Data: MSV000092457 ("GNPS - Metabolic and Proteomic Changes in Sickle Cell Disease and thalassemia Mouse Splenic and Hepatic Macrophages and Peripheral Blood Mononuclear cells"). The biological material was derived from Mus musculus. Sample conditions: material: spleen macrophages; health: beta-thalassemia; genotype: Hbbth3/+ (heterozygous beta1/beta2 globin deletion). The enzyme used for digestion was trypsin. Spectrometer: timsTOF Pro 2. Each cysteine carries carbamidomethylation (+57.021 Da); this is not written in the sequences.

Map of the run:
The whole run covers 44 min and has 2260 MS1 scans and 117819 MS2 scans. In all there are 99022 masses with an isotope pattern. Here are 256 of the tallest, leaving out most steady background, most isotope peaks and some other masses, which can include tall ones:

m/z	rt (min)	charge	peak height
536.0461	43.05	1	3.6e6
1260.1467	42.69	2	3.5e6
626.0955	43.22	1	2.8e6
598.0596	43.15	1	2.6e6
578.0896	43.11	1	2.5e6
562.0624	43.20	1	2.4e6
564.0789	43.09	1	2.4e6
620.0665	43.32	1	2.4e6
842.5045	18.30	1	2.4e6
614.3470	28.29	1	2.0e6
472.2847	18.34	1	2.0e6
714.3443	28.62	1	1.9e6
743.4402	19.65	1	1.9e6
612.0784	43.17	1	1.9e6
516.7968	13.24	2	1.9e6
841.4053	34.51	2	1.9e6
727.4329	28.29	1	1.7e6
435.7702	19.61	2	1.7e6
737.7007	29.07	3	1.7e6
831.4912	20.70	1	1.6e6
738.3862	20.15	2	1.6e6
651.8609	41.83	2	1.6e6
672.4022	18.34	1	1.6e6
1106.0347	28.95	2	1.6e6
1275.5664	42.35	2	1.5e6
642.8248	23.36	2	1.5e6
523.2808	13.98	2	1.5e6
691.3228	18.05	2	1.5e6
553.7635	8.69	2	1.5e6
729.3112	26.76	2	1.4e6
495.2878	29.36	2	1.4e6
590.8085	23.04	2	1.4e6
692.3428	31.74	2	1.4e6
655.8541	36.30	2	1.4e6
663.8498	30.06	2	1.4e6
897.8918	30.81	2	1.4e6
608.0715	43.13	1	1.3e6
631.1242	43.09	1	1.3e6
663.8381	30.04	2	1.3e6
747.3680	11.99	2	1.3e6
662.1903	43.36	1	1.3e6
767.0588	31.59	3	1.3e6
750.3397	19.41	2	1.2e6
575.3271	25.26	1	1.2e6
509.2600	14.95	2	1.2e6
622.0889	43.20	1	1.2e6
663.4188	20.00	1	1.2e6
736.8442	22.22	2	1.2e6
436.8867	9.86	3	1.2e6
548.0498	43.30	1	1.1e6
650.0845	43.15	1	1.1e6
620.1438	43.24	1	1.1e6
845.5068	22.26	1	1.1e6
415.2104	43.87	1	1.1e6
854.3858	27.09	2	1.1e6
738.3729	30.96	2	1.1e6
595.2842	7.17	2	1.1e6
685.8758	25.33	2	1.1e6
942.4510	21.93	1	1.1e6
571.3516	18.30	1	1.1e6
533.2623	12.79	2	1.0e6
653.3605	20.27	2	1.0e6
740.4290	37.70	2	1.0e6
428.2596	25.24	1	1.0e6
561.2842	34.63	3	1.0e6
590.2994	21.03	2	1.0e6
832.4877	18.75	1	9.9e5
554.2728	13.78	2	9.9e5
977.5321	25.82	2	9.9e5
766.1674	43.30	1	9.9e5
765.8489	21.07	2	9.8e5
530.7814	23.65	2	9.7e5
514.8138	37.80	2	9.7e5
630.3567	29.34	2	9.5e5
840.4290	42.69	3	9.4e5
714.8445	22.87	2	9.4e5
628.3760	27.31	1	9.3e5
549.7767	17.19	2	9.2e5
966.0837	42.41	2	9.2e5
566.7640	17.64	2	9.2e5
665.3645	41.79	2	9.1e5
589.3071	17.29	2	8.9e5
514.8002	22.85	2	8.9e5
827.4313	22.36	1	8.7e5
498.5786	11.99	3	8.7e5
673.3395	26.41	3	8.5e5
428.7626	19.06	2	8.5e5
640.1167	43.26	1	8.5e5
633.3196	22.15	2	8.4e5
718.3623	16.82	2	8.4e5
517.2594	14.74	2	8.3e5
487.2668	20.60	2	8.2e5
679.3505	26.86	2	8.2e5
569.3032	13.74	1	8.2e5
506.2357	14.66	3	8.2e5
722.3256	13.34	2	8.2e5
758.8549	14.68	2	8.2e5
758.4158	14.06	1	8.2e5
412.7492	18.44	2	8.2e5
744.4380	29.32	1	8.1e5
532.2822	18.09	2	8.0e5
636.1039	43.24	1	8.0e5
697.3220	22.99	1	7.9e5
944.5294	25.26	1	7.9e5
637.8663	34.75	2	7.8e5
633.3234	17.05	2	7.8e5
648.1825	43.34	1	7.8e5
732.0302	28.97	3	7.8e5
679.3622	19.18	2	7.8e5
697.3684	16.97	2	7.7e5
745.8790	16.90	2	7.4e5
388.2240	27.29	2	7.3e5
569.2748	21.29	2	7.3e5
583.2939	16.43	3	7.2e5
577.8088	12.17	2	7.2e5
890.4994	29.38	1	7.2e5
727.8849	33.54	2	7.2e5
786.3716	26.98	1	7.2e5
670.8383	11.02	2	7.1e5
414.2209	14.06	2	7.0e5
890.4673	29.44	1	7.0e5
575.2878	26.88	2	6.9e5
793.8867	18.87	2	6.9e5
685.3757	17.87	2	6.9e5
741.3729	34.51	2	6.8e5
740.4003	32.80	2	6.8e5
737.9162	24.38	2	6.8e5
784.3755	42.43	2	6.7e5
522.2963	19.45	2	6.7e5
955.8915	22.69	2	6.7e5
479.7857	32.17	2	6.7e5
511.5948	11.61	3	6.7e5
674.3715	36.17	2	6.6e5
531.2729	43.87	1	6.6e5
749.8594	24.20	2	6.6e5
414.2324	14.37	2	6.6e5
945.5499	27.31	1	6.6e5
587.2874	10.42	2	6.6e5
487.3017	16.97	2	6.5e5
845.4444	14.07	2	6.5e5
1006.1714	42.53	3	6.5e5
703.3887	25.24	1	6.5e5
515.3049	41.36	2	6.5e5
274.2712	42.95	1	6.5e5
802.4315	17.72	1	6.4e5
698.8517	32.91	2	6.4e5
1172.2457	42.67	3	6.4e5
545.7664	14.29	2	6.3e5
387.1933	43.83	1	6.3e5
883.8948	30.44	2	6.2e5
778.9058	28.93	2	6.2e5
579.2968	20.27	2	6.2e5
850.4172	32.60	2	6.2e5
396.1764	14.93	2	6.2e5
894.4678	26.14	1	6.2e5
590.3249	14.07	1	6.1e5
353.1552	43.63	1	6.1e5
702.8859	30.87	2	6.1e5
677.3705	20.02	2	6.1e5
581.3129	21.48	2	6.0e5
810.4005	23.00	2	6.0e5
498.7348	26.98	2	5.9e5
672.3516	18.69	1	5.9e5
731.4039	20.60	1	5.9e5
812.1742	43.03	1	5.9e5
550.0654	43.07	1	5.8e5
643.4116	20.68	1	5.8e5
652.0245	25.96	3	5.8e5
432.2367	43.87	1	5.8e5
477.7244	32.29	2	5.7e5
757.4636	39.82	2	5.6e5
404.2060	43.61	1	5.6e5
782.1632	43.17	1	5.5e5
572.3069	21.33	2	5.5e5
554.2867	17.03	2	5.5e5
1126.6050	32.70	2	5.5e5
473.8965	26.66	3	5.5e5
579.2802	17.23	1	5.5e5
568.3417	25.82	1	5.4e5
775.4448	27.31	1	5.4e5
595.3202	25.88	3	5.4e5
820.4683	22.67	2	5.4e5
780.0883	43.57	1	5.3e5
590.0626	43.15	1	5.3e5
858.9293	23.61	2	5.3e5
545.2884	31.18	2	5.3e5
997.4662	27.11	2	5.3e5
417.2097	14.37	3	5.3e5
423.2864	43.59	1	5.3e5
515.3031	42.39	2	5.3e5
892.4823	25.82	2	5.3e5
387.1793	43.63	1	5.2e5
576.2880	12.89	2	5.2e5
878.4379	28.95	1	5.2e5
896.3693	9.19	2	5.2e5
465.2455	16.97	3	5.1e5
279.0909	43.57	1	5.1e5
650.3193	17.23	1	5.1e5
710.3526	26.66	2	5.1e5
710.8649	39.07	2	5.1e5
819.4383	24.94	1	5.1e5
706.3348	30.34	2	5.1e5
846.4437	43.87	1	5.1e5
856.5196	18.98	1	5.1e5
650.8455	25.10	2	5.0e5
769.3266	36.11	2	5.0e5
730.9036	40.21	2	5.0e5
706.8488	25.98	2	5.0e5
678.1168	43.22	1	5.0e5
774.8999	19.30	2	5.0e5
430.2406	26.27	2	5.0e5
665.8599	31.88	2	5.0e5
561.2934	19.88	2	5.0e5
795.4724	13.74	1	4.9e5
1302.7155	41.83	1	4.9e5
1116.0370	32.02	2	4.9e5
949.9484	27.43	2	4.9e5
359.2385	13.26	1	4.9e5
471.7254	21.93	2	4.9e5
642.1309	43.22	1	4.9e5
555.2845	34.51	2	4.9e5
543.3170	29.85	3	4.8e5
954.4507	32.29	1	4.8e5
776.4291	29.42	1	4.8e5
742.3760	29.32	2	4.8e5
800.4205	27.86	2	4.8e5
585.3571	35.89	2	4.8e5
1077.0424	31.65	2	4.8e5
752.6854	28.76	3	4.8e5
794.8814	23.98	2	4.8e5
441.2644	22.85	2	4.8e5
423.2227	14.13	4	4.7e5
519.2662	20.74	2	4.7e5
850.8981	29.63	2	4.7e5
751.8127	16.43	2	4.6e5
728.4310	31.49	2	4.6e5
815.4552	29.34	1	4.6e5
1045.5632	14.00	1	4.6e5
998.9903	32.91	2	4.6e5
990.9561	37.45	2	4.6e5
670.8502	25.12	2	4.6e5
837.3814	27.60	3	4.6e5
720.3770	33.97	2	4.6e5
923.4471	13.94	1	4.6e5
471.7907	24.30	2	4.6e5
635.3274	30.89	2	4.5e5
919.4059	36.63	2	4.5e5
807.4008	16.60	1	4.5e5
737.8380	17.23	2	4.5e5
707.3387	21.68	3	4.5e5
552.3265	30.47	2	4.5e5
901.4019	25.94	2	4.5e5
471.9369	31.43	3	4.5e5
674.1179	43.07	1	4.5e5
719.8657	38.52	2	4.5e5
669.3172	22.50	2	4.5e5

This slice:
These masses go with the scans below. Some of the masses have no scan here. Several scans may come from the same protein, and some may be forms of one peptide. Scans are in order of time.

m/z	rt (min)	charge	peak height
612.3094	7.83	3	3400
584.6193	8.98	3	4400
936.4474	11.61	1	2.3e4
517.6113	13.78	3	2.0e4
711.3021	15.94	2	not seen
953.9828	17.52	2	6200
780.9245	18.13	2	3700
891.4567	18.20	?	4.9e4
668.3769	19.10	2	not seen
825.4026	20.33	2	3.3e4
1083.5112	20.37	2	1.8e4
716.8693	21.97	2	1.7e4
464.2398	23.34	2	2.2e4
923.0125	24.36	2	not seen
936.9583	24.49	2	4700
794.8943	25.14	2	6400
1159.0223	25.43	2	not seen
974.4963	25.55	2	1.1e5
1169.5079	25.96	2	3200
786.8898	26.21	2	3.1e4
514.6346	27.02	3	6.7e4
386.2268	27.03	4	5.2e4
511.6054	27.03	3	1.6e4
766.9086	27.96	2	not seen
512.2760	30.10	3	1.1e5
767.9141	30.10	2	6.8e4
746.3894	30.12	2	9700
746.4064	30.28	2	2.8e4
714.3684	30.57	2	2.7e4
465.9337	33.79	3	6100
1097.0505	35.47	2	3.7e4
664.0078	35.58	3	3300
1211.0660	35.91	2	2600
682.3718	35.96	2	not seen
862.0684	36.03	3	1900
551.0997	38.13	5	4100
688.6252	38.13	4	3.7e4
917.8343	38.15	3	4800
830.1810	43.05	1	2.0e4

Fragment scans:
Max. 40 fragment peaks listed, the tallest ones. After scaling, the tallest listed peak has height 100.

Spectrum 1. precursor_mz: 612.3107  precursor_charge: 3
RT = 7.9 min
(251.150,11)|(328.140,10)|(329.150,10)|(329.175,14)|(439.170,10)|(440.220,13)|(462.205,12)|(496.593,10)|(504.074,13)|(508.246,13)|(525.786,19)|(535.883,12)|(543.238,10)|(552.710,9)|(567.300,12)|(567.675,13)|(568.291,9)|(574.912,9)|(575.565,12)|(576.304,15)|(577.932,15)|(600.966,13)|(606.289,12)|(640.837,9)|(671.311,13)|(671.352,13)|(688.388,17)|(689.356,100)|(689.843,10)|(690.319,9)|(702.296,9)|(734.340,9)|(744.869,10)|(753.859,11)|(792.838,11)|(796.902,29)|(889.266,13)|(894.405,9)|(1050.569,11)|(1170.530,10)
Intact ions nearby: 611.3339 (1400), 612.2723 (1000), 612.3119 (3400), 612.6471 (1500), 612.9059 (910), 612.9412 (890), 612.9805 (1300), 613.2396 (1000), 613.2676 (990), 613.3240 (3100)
Assigned peaks:
689.356: y12++
796.902: y14++
525.786: y9++
688.388: y6+
576.304: y10++
440.220: b4-H2O+
567.300: y10-H2O++
1050.569: y9+
744.869: y13-NH3++
690.319: PETPQH internal
640.837: y11++
Call: EISQPETPQHKPSTQK
Posterior probability: 90%
Other contenders: -
Protein: DNA primase large subunit (Prim2, P33610)

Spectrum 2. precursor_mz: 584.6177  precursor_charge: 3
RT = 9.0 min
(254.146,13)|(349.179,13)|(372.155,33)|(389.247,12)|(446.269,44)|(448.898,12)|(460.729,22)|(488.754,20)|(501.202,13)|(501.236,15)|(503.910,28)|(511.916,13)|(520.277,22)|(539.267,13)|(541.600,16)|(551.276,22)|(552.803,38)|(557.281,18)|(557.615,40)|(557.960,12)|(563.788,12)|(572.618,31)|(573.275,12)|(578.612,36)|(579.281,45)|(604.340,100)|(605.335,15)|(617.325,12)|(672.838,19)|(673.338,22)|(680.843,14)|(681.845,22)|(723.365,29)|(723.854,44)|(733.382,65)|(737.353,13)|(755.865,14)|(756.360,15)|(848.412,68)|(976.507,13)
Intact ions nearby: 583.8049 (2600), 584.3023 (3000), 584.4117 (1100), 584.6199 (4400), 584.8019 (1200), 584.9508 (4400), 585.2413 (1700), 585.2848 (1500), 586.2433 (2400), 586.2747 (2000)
Assigned peaks:
604.340: y6+
848.412: y8+
733.382: y7+
446.269: y4+
552.803: y10++
578.612: p-H2O+++
372.155: b3-H2O+
503.910: y13+++
673.338: y12-NH3++
681.845: y12++
488.754: y9++
672.838: y12-H2O++
501.236: b8-H2O++
976.507: y9+
501.202: b4-H2O+
617.325: y11++
389.247: y3+
Call: ELM(+15.99)EEKKDEGTGTLR
Posterior probability: 99%
Other contenders: -
Protein: Talin-1 (Tln1, P26039)

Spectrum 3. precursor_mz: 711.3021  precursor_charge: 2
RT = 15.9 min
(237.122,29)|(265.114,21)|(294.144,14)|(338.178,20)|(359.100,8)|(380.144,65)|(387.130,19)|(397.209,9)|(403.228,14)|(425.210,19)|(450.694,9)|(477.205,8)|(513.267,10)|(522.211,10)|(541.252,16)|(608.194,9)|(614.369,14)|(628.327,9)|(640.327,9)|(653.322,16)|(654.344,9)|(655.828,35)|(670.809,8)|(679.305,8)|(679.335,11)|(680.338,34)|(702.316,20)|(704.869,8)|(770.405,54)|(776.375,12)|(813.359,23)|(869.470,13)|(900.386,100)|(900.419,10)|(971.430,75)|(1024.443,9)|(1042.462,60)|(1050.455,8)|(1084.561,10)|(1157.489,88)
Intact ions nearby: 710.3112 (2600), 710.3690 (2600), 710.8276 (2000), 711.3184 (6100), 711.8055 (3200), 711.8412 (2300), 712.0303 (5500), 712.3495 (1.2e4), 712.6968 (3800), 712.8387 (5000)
Assigned peaks:
900.386: y7+
1157.489: y10+
971.430: y8+
380.144: b3+
1042.462: y9+
237.122: a2+
813.359: y6+
265.114: b2+
338.178: y2+
425.210: y3+
653.322: y5+
522.211: b5+
450.694: y7++
1024.443: y9-H2O+
477.205: y8-H2O++
Call: TYDAASCEVSYR
Posterior probability: 99%
Other contenders: -
Protein: C-type lectin domain family 5 member A (Clec5a, Q9R007)

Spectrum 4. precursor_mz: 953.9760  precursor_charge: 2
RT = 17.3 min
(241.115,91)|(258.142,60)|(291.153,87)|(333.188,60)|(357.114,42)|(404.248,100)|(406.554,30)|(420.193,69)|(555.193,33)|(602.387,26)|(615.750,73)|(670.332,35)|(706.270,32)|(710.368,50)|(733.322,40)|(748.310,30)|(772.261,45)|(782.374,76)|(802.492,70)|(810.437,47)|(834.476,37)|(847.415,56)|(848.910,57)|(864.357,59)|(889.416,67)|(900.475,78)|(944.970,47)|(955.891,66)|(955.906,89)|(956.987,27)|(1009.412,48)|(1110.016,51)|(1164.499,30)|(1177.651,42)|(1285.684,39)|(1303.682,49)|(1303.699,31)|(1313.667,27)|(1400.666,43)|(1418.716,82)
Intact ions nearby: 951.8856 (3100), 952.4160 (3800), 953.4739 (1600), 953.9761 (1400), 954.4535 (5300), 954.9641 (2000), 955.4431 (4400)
Assigned peaks:
404.248: y3+
802.492: y7+
258.142: y2-H2O+
847.415: y14++
944.970: p-H2O++
1400.666: y12-NH3+
733.322: b7+
1285.684: y11-NH3+
602.387: y5+
Call: AAAFEDQENETVVVKEK
Posterior probability: 90%
Other contenders: -
Protein: Talin-1 (Tln1, P26039)

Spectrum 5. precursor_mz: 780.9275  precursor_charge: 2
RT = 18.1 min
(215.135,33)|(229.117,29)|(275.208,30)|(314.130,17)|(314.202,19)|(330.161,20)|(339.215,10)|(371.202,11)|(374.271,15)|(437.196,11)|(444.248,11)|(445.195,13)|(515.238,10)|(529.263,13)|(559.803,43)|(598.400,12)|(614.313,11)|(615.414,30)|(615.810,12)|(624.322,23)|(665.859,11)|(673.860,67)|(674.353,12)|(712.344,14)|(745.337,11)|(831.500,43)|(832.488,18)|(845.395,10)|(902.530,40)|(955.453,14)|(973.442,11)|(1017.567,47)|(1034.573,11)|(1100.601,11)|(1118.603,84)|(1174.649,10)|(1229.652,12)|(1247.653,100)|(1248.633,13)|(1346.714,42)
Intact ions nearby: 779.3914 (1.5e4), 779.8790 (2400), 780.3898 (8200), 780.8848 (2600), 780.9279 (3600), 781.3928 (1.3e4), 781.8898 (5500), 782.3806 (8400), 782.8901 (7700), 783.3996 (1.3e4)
Assigned peaks:
1247.653: y11+
1118.603: y10+
673.860: y12++
1017.567: y9+
831.500: y7+
559.803: y10++
1346.714: y12+
902.530: y8+
215.135: b2+
275.208: y2+
615.414: y5+
229.117: VE internal
624.322: y11++
314.202: b3+
374.271: y3+
712.344: b7-H2O+
445.195: VETD internal
598.400: y5-NH3+
1229.652: y11-H2O+
615.810: y11-NH3++
1100.601: y10-H2O+
Call: TLVETDASEQLVKK
Posterior probability: 99%
Other contenders: -
Protein: CMRF35-like molecule 1 (Cd300lf, Q6SJQ7)

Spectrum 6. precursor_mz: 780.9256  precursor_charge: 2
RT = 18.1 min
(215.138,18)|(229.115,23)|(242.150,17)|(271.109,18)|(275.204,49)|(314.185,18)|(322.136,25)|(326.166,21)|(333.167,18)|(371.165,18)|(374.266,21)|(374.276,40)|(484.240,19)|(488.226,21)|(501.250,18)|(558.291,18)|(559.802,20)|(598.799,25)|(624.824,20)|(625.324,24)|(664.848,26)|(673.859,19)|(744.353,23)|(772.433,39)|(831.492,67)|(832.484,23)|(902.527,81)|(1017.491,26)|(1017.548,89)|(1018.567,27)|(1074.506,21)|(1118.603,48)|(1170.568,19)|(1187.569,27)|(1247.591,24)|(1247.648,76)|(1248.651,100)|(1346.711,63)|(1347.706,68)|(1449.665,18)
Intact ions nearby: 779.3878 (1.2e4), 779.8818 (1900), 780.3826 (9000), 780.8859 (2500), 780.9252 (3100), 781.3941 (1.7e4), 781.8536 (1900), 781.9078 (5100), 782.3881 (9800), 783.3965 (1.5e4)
The same precursor as scan 5 and at about the same time. Shared peaks include scan 5's y7+, y8+, y9+, y10+, y10++, y11+, y12+ and y12++.
Assigned peaks:
1248.651: y11+ isotope
1017.548: y9+
902.527: y8+
1247.648: y11+
1347.706: y12+ isotope
831.492: y7+
1346.711: y12+
275.204: y2+
1118.603: y10+
374.276: y3+
1187.569: b11+
664.848: y12-H2O++
1074.506: b10+
559.802: y10++
673.859: y12++
1170.568: b11-NH3+
215.138: b2+
242.150: QL internal
Call: TLVETDASEQLVKK
Posterior probability: 99%
Other contenders: -
Protein: CMRF35-like molecule 1 (Cd300lf, Q6SJQ7)

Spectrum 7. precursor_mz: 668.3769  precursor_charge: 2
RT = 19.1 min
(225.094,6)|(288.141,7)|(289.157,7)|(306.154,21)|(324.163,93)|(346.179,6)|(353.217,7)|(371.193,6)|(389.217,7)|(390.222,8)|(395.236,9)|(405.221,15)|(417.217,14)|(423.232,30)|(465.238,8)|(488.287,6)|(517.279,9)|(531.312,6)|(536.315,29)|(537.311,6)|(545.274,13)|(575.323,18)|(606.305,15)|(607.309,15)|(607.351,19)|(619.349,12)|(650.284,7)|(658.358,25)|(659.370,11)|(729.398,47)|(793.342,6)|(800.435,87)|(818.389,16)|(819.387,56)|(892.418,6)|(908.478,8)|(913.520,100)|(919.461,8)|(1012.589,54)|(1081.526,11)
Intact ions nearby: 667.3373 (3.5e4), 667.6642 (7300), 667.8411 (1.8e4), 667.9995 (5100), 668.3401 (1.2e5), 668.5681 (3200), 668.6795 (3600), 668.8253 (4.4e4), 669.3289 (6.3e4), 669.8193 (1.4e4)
Assigned peaks:
913.520: y9+
324.163: b3+
800.435: y8+
1012.589: y10+
729.398: y7+
423.232: b4+
536.315: b5+
658.358: y6+
306.154: b3-H2O+
607.351: b6+
575.323: y11++
405.221: b4-H2O+
417.217: y4+
545.274: y5+
659.370: p-H2O++
395.236: a4+
289.157: y2+
346.179: y3+
225.094: SH internal
Call: VSHVLAALQAGNR
Posterior probability: 99%
Other contenders: -
Protein: Talin-1 (Tln1, P26039)

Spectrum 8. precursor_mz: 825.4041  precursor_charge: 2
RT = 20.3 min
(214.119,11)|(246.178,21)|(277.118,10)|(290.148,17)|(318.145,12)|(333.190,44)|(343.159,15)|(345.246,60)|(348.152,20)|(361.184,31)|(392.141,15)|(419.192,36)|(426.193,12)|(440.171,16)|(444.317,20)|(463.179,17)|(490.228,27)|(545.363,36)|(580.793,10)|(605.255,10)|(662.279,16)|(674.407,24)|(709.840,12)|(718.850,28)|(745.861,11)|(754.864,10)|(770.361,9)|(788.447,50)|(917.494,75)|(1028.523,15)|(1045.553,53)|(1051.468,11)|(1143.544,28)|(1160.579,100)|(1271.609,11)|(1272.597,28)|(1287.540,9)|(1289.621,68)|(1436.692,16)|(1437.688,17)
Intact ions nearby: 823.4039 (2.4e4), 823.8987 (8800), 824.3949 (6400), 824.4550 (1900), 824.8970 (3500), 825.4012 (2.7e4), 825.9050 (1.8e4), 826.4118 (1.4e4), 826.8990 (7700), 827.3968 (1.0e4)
Assigned peaks:
1160.579: y10+
917.494: y8+
1289.621: y11+
345.246: y3+
1045.553: y9+
788.447: y7+
333.190: a4+
419.192: AAFE internal
545.363: y5+
361.184: b4+
718.850: y12++
1143.544: y10-NH3+
1272.597: y11-NH3+
490.228: b5+
674.407: y6+
246.178: y2+
444.317: y4+
290.148: AAF internal
1437.688: y12+ isotope
463.179: AFED internal
1436.692: y12+
1028.523: y9-NH3+
709.840: y12-H2O++
745.861: y13-NH3++
1271.609: y11-H2O+
214.119: b3+
277.118: FE internal
580.793: y10++
605.255: b6+
1287.540: b12-H2O+
Call: AAAFEDQENETVVVK
Posterior probability: 99%
Other contenders: -
Protein: Talin-1 (Tln1, P26039)

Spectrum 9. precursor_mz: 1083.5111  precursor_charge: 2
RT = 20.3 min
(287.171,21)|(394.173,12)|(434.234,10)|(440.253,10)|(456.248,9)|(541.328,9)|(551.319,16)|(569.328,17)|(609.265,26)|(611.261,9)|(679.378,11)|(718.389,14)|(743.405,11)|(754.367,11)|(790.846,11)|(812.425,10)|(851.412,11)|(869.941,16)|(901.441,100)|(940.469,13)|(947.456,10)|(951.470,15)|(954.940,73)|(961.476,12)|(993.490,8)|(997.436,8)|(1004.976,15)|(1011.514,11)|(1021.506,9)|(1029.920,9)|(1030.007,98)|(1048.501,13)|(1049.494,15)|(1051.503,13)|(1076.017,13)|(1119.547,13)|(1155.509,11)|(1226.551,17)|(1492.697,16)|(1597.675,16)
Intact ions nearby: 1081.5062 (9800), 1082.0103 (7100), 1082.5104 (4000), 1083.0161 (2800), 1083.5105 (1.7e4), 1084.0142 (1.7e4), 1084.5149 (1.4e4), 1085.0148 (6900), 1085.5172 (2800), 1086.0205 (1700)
Assigned peaks:
954.940: y17++
569.328: b6+
1226.551: y11+
551.319: b6-H2O+
1597.675: y14+
940.469: b9+
1155.509: y10+
679.378: b7-H2O+
790.846: y14-NH3++
1011.514: b10+
812.425: b8+
456.248: b5+
997.436: y8+
993.490: b10-H2O+
Call: ASVPTIQDQASAM(+31.99)QLSQCAK
Posterior probability: 35%
Other contenders: -
Protein: Talin-1 (Tln1, P26039), if the peptide is right

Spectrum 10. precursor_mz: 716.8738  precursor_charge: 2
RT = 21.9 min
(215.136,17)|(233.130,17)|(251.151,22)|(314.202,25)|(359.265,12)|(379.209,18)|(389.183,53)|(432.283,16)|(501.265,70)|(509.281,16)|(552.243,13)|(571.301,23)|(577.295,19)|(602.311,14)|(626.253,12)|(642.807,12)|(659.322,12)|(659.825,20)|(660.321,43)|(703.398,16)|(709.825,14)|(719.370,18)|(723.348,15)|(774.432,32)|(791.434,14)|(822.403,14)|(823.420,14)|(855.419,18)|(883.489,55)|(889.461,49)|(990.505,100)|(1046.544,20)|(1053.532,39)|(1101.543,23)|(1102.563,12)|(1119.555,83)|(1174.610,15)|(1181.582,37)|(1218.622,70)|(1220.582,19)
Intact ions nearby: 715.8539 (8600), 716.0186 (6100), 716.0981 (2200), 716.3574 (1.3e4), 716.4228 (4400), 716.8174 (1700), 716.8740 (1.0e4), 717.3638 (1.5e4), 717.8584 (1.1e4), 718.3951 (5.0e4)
Against scan 6, the neutral mass is about 128.10 Da lighter. The peaks in common include that scan's b2+. Shifted by that mass: scan 6's y7+ to 703.398 (y6+ here), y8+ to 774.432 (y7+ here), y9+ to 889.461 (y8+ here), y10+ to 990.505 (y9+ here), y11+ to 1119.555 (y10+ here).
Assigned peaks:
990.505: y9+
1119.555: y10+
1218.622: y11+
889.461: y8+
774.432: y7+
314.202: b3+
1101.543: y10-H2O+
379.209: y7-NH3++
215.136: b2+
703.398: y6+
659.322: b6+
359.265: y3+
Call: TLVETDASEQLVK
Posterior probability: 99%
Other contenders: -
Protein: CMRF35-like molecule 1 (Cd300lf, Q6SJQ7)

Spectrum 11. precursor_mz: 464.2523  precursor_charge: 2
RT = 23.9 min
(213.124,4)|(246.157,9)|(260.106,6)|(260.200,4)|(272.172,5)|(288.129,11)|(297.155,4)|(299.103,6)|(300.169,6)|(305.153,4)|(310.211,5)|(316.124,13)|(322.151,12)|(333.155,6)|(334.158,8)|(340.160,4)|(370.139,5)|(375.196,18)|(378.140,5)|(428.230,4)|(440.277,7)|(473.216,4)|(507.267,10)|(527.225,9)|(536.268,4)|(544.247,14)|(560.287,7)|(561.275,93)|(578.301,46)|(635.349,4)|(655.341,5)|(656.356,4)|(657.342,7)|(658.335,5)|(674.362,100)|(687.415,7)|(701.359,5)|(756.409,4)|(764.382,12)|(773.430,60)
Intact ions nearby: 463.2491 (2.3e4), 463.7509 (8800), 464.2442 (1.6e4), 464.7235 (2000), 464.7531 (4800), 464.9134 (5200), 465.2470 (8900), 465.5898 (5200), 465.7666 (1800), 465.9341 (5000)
Assigned peaks:
674.362: y5+
561.275: y4+
773.430: y6+
375.196: y3+
544.247: y4-NH3+
246.157: y2+
657.342: y5-NH3+
300.169: LW internal
310.211: PVL internal
756.409: y6-NH3+
656.356: y5-H2O+
Call: GPVLWEAR
Posterior probability: 99%
Other contenders: -
Protein: Nurim (Nrm, Q8VC65)

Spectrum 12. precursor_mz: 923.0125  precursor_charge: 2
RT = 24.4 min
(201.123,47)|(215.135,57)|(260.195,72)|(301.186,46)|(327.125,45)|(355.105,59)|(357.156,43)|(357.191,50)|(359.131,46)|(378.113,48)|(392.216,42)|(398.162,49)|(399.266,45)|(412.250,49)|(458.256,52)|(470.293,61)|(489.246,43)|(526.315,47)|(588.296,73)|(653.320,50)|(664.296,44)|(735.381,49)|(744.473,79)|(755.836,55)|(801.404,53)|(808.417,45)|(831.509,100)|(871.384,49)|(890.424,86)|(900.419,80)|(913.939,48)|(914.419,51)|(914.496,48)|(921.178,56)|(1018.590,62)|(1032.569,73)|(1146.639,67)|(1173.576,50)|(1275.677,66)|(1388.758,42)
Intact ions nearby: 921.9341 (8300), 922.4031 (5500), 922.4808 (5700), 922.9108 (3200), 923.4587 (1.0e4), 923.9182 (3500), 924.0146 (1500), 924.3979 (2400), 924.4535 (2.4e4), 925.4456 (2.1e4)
Assigned peaks:
831.509: y7+
744.473: y6+
1146.639: y9+
458.256: b4+
914.496: p-NH3++
399.266: y3-NH3+
Call: TKEVIQEWSLTNIKR
Posterior probability: 90%
Other contenders: -
Protein: Talin-1 (Tln1, P26039)

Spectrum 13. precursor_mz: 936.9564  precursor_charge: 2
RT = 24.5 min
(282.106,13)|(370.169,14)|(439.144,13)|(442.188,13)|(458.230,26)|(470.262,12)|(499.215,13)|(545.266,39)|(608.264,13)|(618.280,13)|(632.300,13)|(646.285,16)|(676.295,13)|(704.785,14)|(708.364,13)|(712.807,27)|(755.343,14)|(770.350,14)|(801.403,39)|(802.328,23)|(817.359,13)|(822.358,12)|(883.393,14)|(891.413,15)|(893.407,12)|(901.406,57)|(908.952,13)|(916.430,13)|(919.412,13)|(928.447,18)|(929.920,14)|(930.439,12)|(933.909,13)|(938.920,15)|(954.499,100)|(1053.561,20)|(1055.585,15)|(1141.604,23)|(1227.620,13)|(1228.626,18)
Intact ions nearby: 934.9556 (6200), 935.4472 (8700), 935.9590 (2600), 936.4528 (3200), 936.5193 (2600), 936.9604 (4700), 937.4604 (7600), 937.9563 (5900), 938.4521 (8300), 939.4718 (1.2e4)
Assigned peaks:
954.499: y9+
901.406: b9-H2O+
545.266: y5+
458.230: y4+
802.328: b8-H2O+
1053.561: y10+
928.447: p-NH3++
1228.626: y12+ isotope
646.285: b6+
891.413: a9+
370.169: b4+
1227.620: y12+
499.215: b5+
919.412: b9+
Call: ASNPEFSSVPAQISPEGR
Posterior probability: 90%
Other contenders: -
Protein: Talin-1 (Tln1, P26039)

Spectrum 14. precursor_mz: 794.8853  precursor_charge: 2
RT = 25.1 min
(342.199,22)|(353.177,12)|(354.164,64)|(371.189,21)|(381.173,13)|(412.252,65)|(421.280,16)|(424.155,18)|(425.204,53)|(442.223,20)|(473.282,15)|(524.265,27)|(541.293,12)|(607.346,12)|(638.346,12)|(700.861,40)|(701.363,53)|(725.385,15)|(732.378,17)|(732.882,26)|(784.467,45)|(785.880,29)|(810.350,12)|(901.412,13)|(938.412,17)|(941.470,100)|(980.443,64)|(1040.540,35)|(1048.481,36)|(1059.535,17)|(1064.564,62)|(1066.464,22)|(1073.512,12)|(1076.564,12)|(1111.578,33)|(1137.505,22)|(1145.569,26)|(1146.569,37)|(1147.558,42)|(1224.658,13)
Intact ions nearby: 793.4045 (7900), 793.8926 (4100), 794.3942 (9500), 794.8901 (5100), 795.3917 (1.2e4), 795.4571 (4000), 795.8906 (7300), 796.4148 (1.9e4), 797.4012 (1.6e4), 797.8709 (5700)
Assigned peaks: none
Call: unassigned

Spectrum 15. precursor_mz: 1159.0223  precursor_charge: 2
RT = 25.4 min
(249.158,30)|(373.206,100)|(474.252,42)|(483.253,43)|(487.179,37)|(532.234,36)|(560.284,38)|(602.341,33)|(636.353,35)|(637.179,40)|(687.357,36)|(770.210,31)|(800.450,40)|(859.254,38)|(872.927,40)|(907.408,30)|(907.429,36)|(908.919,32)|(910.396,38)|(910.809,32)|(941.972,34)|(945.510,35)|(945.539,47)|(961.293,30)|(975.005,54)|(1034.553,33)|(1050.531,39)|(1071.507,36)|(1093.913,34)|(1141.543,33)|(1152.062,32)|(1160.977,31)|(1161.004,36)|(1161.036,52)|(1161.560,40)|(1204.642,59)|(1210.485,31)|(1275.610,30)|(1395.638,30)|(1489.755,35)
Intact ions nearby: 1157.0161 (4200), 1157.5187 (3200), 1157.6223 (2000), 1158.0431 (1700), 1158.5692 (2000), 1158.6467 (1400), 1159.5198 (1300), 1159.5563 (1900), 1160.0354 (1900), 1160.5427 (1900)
Assigned peaks:
373.206: y3+
474.252: y4+
800.450: y7+
859.254: b7+
687.357: y6+
770.210: b6-H2O+
Call: DSM(+15.99)DYCATQGSTLAIVNTPEK
Posterior probability: 90%
Other contenders: -
Protein: C-type lectin domain family 5 member A (Clec5a, Q9R007)

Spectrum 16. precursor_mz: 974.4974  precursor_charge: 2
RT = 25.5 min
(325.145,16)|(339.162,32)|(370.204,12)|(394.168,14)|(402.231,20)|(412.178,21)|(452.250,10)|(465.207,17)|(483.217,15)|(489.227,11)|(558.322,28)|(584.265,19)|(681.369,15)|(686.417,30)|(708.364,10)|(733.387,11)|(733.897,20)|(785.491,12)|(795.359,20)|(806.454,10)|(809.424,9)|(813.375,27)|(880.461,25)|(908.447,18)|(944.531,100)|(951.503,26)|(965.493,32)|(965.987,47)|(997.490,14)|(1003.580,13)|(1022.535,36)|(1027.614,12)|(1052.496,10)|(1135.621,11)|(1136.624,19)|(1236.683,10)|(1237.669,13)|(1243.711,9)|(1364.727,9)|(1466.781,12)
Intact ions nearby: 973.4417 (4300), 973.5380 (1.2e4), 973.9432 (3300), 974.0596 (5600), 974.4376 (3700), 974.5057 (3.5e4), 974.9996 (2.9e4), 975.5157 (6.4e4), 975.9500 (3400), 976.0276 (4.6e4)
Assigned peaks:
965.987: p-NH3++
1022.535: y11+
965.493: p-H2O++
813.375: b9+
951.503: y10+
880.461: y9+
412.178: b5+
402.231: y4+
795.359: b9-H2O+
584.265: b7+
908.447: b10-H2O+
465.207: b6-H2O+
325.145: b4+
681.369: y7+
483.217: b6+
997.490: b11+
394.168: b5-H2O+
1135.621: y12+
733.387: y15++
1236.683: y13+
1364.727: y14+
809.424: y8+
Call: (-17.03)-QAAASATQTIAAAQHAASAPK
Posterior probability: 99%
Other contenders: -
Protein: Talin-1 (Tln1, P26039)

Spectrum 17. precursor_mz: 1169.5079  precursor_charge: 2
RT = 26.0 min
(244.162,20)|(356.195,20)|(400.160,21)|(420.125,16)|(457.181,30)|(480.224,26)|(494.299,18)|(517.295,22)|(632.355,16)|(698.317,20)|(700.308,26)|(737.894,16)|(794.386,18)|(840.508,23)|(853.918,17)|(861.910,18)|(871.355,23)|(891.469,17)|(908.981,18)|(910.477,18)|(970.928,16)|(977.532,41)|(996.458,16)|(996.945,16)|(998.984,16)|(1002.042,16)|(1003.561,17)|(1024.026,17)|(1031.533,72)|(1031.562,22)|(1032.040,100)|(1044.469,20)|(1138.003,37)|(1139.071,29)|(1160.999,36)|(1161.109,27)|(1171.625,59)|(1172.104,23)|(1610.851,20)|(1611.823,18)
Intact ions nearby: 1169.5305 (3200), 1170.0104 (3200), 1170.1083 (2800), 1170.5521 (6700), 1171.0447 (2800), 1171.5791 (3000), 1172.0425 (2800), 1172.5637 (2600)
Assigned peaks:
457.181: b4+
871.355: b8+
517.295: y5+
400.160: b3+
244.162: y2+
Call: DHFGLEGDEESTM(+15.99)LEDSVSPK
Posterior probability: 90%
Other contenders: -
Protein: Talin-1 (Tln1, P26039)

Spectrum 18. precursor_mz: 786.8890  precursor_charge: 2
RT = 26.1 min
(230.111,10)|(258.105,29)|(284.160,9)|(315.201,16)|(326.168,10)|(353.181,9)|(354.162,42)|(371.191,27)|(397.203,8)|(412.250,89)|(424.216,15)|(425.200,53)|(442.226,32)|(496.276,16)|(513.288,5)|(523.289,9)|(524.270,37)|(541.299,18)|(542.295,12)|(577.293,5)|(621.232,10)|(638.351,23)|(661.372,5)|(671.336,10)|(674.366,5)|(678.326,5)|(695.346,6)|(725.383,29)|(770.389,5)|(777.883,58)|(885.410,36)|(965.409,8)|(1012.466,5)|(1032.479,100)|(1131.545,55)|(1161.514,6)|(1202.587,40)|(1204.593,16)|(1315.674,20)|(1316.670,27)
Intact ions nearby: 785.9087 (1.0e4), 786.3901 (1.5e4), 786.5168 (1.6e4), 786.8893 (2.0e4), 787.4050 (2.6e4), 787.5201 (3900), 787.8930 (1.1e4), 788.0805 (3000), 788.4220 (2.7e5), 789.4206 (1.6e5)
Assigned peaks:
1032.479: b9+
412.250: y4+
777.883: p-H2O++
1131.545: y10+
425.200: b4-NH3+
354.162: b3-NH3+
1202.587: y11+
524.270: b5-NH3+
885.410: y8+
442.226: b4+
725.383: y7+
258.105: b2+
1316.670: y12+ isotope
371.191: b3+
638.351: y6+
1315.674: y12+
541.299: b5+
315.201: y3+
424.216: b4-H2O+
230.111: a2+
671.336: b6-NH3+
523.289: b5-H2O+
353.181: b3-H2O+
1161.514: b10+
Call: QELAVFCSPEPPAK
Posterior probability: 99%
Other contenders: -
Protein: Talin-1 (Tln1, P26039)

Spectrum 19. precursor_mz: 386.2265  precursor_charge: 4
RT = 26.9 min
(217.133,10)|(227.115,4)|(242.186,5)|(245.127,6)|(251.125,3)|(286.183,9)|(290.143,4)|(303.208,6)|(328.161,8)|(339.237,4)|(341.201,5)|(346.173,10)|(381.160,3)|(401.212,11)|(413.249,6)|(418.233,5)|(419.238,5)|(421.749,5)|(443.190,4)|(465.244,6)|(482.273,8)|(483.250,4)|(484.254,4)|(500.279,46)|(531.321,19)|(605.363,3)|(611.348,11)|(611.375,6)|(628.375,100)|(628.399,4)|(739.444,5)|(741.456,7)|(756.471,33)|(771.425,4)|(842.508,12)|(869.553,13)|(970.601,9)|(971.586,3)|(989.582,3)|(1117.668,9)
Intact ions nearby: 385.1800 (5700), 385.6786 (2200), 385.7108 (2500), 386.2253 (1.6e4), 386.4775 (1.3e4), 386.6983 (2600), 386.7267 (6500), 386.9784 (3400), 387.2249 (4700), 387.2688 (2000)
Assigned peaks:
628.375: y5+
756.471: y6+
531.321: y4+
869.553: y7+
401.212: y3-NH3+
611.348: y5-NH3+
346.173: PFT internal
217.133: PF-CO internal
286.183: y2-NH3+
970.601: y8+
1117.668: y9+
328.161: PFT-H2O internal
482.273: PLDR internal
245.127: PF internal
739.444: y6-NH3+
242.186: IK internal
339.237: IKP internal
Call: VLDPFTIKPLDRK
Posterior probability: 99%
Other contenders: -
Protein: Transketolase (Tkt, P40142)

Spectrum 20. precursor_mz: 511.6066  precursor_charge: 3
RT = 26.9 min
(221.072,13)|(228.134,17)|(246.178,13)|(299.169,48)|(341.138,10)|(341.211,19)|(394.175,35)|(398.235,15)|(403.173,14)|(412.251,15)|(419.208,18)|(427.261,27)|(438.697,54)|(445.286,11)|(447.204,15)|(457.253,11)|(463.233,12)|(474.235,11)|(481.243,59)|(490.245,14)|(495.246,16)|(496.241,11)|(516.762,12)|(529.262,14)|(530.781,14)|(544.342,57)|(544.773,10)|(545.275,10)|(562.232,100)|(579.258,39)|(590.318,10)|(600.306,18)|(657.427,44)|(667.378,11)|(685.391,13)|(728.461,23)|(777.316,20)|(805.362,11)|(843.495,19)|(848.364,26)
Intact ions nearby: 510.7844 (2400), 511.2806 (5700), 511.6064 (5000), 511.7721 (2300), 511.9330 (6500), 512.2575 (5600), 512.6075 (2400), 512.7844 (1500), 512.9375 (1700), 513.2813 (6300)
Assigned peaks:
562.232: b5+
544.342: y5+
438.697: b8++
299.169: VQA internal
657.427: y6+
394.175: b7-H2O++
427.261: y4-H2O+
728.461: y7+
843.495: y8+
228.134: VQ internal
495.246: b9++
398.235: VQAV internal
447.204: b4-H2O+
412.251: AIVQ internal
403.173: b7++
246.178: y2+
805.362: b7+
545.275: b10++ isotope
544.773: b10++
Call: M(+15.99)FGID(-18.01)KDAIVQAVK
Posterior probability: 75%
Other contenders: -
Protein: Transketolase (Tkt, P40142), if the peptide is right

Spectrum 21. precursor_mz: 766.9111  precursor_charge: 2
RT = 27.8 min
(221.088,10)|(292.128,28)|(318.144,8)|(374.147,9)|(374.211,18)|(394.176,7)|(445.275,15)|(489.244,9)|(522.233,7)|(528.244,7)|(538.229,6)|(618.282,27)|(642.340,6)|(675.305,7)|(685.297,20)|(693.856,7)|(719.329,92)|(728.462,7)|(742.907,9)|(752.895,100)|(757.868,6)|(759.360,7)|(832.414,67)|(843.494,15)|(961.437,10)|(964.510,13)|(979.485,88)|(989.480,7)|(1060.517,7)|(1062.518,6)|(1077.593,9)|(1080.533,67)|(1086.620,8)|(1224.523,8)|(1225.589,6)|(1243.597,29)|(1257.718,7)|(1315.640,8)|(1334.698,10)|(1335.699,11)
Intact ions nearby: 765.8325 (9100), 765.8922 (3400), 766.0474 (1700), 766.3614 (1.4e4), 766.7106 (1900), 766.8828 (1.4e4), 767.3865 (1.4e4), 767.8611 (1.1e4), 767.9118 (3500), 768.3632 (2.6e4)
Assigned peaks: none
Call: no peptide assigned

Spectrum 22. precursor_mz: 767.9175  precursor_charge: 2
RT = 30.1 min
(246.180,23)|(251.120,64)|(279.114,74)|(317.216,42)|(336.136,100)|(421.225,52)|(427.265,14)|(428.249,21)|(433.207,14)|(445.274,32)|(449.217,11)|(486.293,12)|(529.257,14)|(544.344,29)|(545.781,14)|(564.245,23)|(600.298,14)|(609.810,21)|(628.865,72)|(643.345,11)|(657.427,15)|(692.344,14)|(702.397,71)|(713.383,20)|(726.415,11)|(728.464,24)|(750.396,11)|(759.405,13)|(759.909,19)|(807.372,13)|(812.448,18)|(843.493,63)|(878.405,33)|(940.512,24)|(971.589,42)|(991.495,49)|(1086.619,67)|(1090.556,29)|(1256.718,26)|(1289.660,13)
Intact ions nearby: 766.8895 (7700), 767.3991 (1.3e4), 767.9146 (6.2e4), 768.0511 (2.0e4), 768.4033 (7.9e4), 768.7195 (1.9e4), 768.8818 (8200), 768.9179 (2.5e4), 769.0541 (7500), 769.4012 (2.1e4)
Assigned peaks:
336.136: b3+
279.114: b2+
628.865: y12++
702.397: y13++
1086.619: y10+
251.120: a2+
843.493: y8+
421.225: a4+
991.495: b9+
971.589: y9+
317.216: y3+
878.405: b8+
445.274: y4+
544.344: y5+
1090.556: b10+
1256.718: y12+
728.464: y7+
246.180: y2+
564.245: b5+
428.249: y4-NH3+
609.810: b11++
759.909: p-NH3++ isotope
657.427: y6+
692.344: b6+
433.207: FGID internal
545.781: b10++
427.265: y4-H2O+
1289.660: b12+
807.372: b7+
759.405: p-NH3++
486.293: y9++
449.217: b4+
Call: MFGIDKDAIVQAVK
Posterior probability: 99%
Other contenders: -
Protein: Transketolase (Tkt, P40142)

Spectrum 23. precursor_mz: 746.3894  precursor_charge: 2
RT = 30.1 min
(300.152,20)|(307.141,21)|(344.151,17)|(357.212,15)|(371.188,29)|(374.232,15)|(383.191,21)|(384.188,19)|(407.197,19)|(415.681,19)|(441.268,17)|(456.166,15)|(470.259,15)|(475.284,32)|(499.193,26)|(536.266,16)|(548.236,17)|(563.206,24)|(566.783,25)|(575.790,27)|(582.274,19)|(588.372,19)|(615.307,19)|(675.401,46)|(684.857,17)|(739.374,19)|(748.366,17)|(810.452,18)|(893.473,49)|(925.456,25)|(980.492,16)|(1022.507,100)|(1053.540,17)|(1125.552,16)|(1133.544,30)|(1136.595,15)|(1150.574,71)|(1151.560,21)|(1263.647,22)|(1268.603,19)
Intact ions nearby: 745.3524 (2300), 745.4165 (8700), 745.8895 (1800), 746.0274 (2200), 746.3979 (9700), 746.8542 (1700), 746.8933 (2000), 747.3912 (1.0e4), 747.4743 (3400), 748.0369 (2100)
Assigned peaks:
1022.507: y8+
1150.574: y9+
893.473: y7+
675.401: y6+
475.284: y4+
1133.544: y9-NH3+
371.188: IQE internal
575.790: y9++
566.783: y9-H2O++
563.206: QEW(+31.99)S internal
1263.647: y10+
582.274: b5-NH3+
588.372: y5+
548.236: EW(+31.99)SL internal
357.212: y3-NH3+
470.259: b4+
Call: EVIQEW(+31.99)SLTNIK
Posterior probability: 90%
Other contenders: -
Protein: Talin-1 (Tln1, P26039)

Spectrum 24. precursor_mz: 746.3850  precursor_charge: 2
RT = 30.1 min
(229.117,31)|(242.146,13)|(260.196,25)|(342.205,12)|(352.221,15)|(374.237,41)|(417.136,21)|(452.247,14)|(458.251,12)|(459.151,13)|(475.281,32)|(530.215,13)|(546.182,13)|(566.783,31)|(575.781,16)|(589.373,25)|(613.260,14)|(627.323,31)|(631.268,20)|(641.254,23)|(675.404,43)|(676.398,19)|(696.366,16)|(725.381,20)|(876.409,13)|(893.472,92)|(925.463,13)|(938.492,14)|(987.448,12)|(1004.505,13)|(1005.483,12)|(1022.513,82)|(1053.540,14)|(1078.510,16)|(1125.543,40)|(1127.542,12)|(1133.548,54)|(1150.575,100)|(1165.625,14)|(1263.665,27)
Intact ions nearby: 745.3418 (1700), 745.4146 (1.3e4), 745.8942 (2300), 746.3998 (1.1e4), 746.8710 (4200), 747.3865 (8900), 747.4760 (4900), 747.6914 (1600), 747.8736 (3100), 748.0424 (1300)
Same precursor as scan 23 and at about the same time. The peaks in common include scan 23's y4+, y6+, y7+, y8+, y9+, y9++ and y10+.
Assigned peaks:
1150.575: y9+
893.472: y7+
1022.513: y8+
1133.548: y9-NH3+
675.404: y6+
374.237: y3+
475.281: y4+
566.783: y9-H2O++
229.117: b2+
1263.665: y10+
260.196: y2+
575.781: y9++
452.247: b4-H2O+
1004.505: y8-H2O+
342.205: b3+
1005.483: y8-NH3+
Call: EVIQEW(+31.99)SLTNIK
Posterior probability: 90%
Other contenders: -
Protein: Talin-1 (Tln1, P26039)

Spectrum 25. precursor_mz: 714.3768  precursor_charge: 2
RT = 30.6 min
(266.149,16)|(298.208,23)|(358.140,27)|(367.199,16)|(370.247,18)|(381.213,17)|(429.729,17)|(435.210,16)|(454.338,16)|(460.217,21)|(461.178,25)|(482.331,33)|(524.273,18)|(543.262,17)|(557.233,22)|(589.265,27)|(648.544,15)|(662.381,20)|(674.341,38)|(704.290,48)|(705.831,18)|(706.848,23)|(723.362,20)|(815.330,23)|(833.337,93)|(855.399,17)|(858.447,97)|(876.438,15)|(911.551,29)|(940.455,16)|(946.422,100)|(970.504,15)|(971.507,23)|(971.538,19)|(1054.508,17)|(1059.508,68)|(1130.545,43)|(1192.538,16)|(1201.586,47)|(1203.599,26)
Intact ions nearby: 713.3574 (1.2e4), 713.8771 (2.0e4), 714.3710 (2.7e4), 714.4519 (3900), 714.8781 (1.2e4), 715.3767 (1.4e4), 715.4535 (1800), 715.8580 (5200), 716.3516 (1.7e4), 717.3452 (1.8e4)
Assigned peaks:
946.422: y9+
833.337: y8+
1059.508: y10+
704.290: y7+
1201.586: y12+
1130.545: y11+
482.331: b5+
589.265: y6+
298.208: b3+
815.330: y8-H2O+
454.338: a5+
Call: LLAALLEDEGGNGR
Posterior probability: 99%
Other contenders: -
Protein: Talin-1 (Tln1, P26039)

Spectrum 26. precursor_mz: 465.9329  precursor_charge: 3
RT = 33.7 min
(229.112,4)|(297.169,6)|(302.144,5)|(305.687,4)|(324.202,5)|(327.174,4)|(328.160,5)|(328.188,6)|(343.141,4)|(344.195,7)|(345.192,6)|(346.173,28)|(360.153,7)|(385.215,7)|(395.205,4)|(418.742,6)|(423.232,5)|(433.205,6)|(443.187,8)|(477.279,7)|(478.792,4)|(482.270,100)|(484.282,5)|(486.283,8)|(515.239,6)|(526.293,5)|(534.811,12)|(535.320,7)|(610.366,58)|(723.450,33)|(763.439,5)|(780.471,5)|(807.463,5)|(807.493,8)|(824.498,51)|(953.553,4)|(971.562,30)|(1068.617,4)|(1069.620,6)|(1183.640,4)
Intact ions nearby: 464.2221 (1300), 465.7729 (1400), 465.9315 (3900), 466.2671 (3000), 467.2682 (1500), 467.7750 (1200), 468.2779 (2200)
Against scan 19, this peptide measures about 146.10 Da lighter. Moved by the same mass: that scan's y4+ to 385.215 (y3+ here), y5+ to 482.270 (y4+ here), y6+ to 610.366 (y5+ here), y7+ to 723.450 (y6+ here), y8+ to 824.498 (y7+ here).
Assigned peaks:
482.270: y4+
610.366: y5+
824.498: y7+
723.450: y6+
971.562: y8+
346.173: PFT internal
534.811: y9++
486.283: y8++
360.153: DPF internal
385.215: y3+
477.279: y8-H2O++
297.169: y5-NH3++
328.188: b3+
807.463: y7-NH3+
526.293: y9-NH3++
953.553: y8-H2O+
1183.640: y10+
305.687: y5++
1068.617: y9+
Call: VLDPFTIKPLD(-18.01)R
Posterior probability: 85%
Other contenders: -
Protein: Transketolase (Tkt, P40142)

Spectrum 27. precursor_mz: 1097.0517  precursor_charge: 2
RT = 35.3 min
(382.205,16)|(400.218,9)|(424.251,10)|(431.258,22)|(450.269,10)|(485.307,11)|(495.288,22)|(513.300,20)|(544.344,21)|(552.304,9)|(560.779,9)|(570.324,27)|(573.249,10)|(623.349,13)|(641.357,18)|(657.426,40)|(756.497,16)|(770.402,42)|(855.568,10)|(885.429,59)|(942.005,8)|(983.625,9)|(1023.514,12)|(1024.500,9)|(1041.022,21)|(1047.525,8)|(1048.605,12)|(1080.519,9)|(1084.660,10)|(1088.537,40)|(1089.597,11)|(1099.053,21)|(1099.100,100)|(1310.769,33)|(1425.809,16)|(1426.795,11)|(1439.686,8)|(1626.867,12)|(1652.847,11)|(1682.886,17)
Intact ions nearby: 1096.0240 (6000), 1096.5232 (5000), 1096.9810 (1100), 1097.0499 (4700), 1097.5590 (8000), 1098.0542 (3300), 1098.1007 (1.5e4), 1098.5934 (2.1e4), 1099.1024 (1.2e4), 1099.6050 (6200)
Assigned peaks:
495.288: y4+
1023.514: b20++
552.304: y5+
Call: GVIFATYSSLIGESQSGGKYK at M+1
Posterior probability: 40%
Other contenders: GVIFATYSSLIGESQ(+0.98)SGGKYK (confidence 20%); DGLPGAQGIMGKPGDRGPKGER (confidence 15%)
Protein: Protein strawberry notch homolog 1 (Sbno1, Q689Z5), if the peptide is right

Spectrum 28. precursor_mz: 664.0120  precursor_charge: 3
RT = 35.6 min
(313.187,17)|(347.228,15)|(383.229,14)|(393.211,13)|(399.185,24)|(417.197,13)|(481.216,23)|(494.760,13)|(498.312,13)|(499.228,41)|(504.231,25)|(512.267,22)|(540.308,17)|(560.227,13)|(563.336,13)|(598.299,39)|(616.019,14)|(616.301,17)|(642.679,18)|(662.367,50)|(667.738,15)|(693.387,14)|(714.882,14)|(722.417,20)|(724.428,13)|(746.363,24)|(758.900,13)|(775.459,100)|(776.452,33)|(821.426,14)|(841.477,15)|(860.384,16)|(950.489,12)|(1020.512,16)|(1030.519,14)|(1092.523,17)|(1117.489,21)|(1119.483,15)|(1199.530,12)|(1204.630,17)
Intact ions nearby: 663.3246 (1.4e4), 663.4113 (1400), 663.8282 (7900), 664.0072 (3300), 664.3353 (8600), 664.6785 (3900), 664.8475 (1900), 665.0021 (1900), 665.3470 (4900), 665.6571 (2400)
Assigned peaks:
722.417: b8-CH4SO+
1204.630: y10+
1020.512: y8+
821.426: y6+
714.882: y12-NH3++
563.336: y4+
758.900: y13++
Call: M(+15.99)VGGIAQIIAAQEEM(+15.99)LRK
Posterior probability: 90%
Other contenders: -
Protein: Talin-1 (Tln1, P26039)
Probably co-isolated: FVDHVFDEQVIDSLTVK (3+, m/z 664.34): y3+ 347.228, b4+ 499.228, b5+ 598.299, y6+ 662.367, y7+ 775.459, b9+ 1117.489

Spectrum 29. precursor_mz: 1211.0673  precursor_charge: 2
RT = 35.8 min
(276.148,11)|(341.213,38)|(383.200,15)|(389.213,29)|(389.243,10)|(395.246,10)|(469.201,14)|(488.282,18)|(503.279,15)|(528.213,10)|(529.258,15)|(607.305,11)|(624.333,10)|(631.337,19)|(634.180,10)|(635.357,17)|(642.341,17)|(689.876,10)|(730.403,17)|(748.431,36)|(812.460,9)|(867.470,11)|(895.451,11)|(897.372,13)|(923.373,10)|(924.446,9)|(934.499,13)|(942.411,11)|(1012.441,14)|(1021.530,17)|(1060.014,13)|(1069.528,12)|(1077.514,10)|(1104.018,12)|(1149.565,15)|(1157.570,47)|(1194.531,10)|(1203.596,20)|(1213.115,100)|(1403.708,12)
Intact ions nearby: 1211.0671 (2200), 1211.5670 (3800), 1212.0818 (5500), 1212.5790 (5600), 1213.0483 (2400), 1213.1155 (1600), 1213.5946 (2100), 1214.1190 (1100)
Assigned peaks:
631.337: y5+
730.403: y6+
503.279: y4+
389.243: y3+
812.460: y7-NH3+
Call: AQEACGP(+15.99)LEM(+15.99)DSALSVVQNLEK
Posterior probability: 30%
Other contenders: -
Protein: Talin-1 (Tln1, P26039), if the peptide is right

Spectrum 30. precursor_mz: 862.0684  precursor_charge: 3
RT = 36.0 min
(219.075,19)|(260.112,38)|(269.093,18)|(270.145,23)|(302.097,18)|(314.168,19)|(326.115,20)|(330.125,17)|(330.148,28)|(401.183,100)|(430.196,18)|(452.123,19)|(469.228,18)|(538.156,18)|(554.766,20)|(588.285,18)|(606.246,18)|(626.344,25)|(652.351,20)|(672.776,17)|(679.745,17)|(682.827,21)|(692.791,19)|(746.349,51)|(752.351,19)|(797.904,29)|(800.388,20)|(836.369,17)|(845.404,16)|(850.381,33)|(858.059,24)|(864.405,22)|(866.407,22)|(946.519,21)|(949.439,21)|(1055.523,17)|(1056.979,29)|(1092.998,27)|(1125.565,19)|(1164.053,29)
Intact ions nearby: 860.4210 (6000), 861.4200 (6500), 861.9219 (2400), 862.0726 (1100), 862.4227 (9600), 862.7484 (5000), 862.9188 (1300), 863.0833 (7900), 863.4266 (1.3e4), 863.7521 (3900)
Assigned peaks:
401.183: b4+
1056.979: y20++
330.148: b3+
866.407: y8-H2O+
682.827: y14-NH3++
949.439: y18++
554.766: y11-NH3++
752.351: y22+++
1125.565: y11+
Call: (+27.99)-MVAAATNNLCEAANAAVQGHASQEK
Posterior probability: 40%
Other contenders: -
Protein: Talin-1 (Tln1, P26039), if the peptide is right

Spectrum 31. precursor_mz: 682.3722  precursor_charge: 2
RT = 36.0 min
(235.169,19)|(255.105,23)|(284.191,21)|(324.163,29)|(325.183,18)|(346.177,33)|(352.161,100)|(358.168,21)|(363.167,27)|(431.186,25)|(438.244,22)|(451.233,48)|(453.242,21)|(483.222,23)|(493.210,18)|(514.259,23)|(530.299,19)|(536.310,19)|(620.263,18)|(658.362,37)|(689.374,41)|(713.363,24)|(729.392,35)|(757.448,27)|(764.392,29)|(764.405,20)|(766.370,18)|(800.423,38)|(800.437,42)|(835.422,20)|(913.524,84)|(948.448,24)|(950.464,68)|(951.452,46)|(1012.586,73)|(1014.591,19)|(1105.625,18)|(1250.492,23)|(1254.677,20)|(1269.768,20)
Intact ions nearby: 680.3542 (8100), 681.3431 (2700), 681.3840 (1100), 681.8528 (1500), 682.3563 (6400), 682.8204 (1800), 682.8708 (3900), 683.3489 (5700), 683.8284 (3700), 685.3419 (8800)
Compared with scan 7, this peptide measures about 27.99 Da heavier. Shared peaks include scan 7's y3+, y6+, y7+, y8+, y9+ and y10+. Moved by the same mass: that scan's b3+ to 352.161, b4+ to 451.233.
Assigned peaks:
352.161: b3+
913.524: y9+
1012.586: y10+
451.233: b4+
800.437: y8+
658.362: y6+
729.392: y7+
346.177: y3+
324.163: a3+
Call: (+27.99)-VSHVLAALQAGNR
Posterior probability: 85%
Other contenders: -
Protein: Talin-1 (Tln1, P26039)

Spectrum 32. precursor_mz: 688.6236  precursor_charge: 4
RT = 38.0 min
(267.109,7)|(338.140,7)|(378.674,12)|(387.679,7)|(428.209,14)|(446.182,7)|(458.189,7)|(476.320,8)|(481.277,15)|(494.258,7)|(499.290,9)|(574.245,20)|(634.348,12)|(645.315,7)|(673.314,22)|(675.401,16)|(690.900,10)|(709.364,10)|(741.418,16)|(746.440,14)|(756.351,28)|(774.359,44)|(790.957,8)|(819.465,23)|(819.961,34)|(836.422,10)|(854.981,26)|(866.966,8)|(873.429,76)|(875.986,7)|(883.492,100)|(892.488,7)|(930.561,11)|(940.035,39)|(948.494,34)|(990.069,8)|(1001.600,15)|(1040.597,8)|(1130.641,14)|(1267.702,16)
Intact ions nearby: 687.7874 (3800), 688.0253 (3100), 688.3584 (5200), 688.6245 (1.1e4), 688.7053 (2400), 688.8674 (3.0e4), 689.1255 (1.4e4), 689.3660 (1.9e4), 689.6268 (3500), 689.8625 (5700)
Assigned peaks:
883.492: y18++
873.429: b8+
774.359: b7+
940.035: y19++
819.961: y16++ isotope
756.351: b7-H2O+
854.981: y17++
819.465: y16++
673.314: b6+
574.245: b5+
741.418: y14++
675.401: y6+
1267.702: y12+
1001.600: y10+
746.440: y7+
1130.641: y11+
428.209: b8-H2O++
378.674: b7-H2O++
634.348: y12++
930.561: y9+
690.900: y13++
790.957: y15++
458.189: DDQV internal
446.182: b4+
387.679: b7++
267.109: HE internal
645.315: a6+
Call: SKDDQVTVIGAGVTLHEALAAAESLKK
Posterior probability: 99%
Other contenders: -
Protein: Transketolase (Tkt, P40142)

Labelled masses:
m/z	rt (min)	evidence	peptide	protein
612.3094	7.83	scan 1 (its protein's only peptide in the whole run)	EISQPETPQHKPSTQK	Prim2 (rests on one peptide)
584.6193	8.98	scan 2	ELM(+15.99)EEKKDEGTGTLR	Tln1
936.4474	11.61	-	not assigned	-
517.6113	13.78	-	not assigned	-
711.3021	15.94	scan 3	TYDAASCEVSYR	Clec5a
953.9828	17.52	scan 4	AAAFEDQENETVVVKEK	Tln1
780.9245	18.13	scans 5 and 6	TLVETDASEQLVKK	Cd300lf
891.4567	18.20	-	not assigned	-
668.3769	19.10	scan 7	VSHVLAALQAGNR	Tln1
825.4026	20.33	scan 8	AAAFEDQENETVVVK	Tln1
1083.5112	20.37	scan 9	ASVPTIQDQASAM(+31.99)QLSQCAK (only a guess)	Tln1, if the peptide is right
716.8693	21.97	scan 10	TLVETDASEQLVK	Cd300lf
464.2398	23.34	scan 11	GPVLWEAR	Nrm
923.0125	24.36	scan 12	TKEVIQEWSLTNIKR	Tln1
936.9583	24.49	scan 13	ASNPEFSSVPAQISPEGR	Tln1
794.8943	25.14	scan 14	not assigned	-
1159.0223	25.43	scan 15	DSM(+15.99)DYCATQGSTLAIVNTPEK	Clec5a
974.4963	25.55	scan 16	(-17.03)-QAAASATQTIAAAQHAASAPK	Tln1
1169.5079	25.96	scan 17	DHFGLEGDEESTM(+15.99)LEDSVSPK	Tln1
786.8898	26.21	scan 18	QELAVFCSPEPPAK	Tln1
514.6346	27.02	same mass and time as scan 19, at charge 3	VLDPFTIKPLDRK	Tkt
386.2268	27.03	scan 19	VLDPFTIKPLDRK	Tkt
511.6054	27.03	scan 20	M(+15.99)FGID(-18.01)KDAIVQAVK (uncertain)	Tkt, if the peptide is right
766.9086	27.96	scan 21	not assigned	-
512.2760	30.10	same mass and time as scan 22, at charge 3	MFGIDKDAIVQAVK	Tkt
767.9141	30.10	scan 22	MFGIDKDAIVQAVK	Tkt
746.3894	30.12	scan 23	EVIQEW(+31.99)SLTNIK	Tln1
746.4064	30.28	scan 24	EVIQEW(+31.99)SLTNIK	Tln1
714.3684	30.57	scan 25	LLAALLEDEGGNGR	Tln1
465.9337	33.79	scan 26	VLDPFTIKPLD(-18.01)R	Tkt
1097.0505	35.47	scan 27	GVIFATYSSLIGESQSGGKYK at M+1 (only a guess)	Sbno1, if the peptide is right
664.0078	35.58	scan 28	M(+15.99)VGGIAQIIAAQEEM(+15.99)LRK	Tln1
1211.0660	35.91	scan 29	AQEACGP(+15.99)LEM(+15.99)DSALSVVQNLEK (only a guess)	Tln1, if the peptide is right
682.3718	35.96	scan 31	(+27.99)-VSHVLAALQAGNR	Tln1
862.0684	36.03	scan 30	(+27.99)-MVAAATNNLCEAANAAVQGHASQEK (only a guess)	Tln1, if the peptide is right
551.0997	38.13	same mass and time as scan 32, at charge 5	SKDDQVTVIGAGVTLHEALAAAESLKK	Tkt
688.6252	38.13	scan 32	SKDDQVTVIGAGVTLHEALAAAESLKK	Tkt
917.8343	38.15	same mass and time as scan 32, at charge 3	SKDDQVTVIGAGVTLHEALAAAESLKK	Tkt
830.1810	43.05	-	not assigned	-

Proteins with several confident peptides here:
- Scans 2, 4, 7, 8, 12, 13, 16, 17, 18, 23, 24, 25, 28 and 31: 12 peptides of Talin-1 (Tln1, P26039). These scans cover residues 132-146, 344-358, 407-427, 593-606, 923-943, 1576-1593, 1961-1973, 2155-2168 and 2477-2511 of its 2541 residues. Scans 9, 29 and 30 may belong here too.
- Scans 3 and 15: 2 peptides of C-type lectin domain family 5 member A (Clec5a, Q9R007). These scans cover residues 96-116 and 171-182 of its 190 residues.
- Scans 5, 6 and 10: 2 peptides of CMRF35-like molecule 1 (Cd300lf, Q6SJQ7). These scans cover residues 65-78 of its 337 residues.
- Scans 19, 22, 26 and 32: 4 peptides of Transketolase (Tkt, P40142). These scans cover residues 498-524, 531-543 and 604-617 of its 623 residues. Scan 20 may belong here too.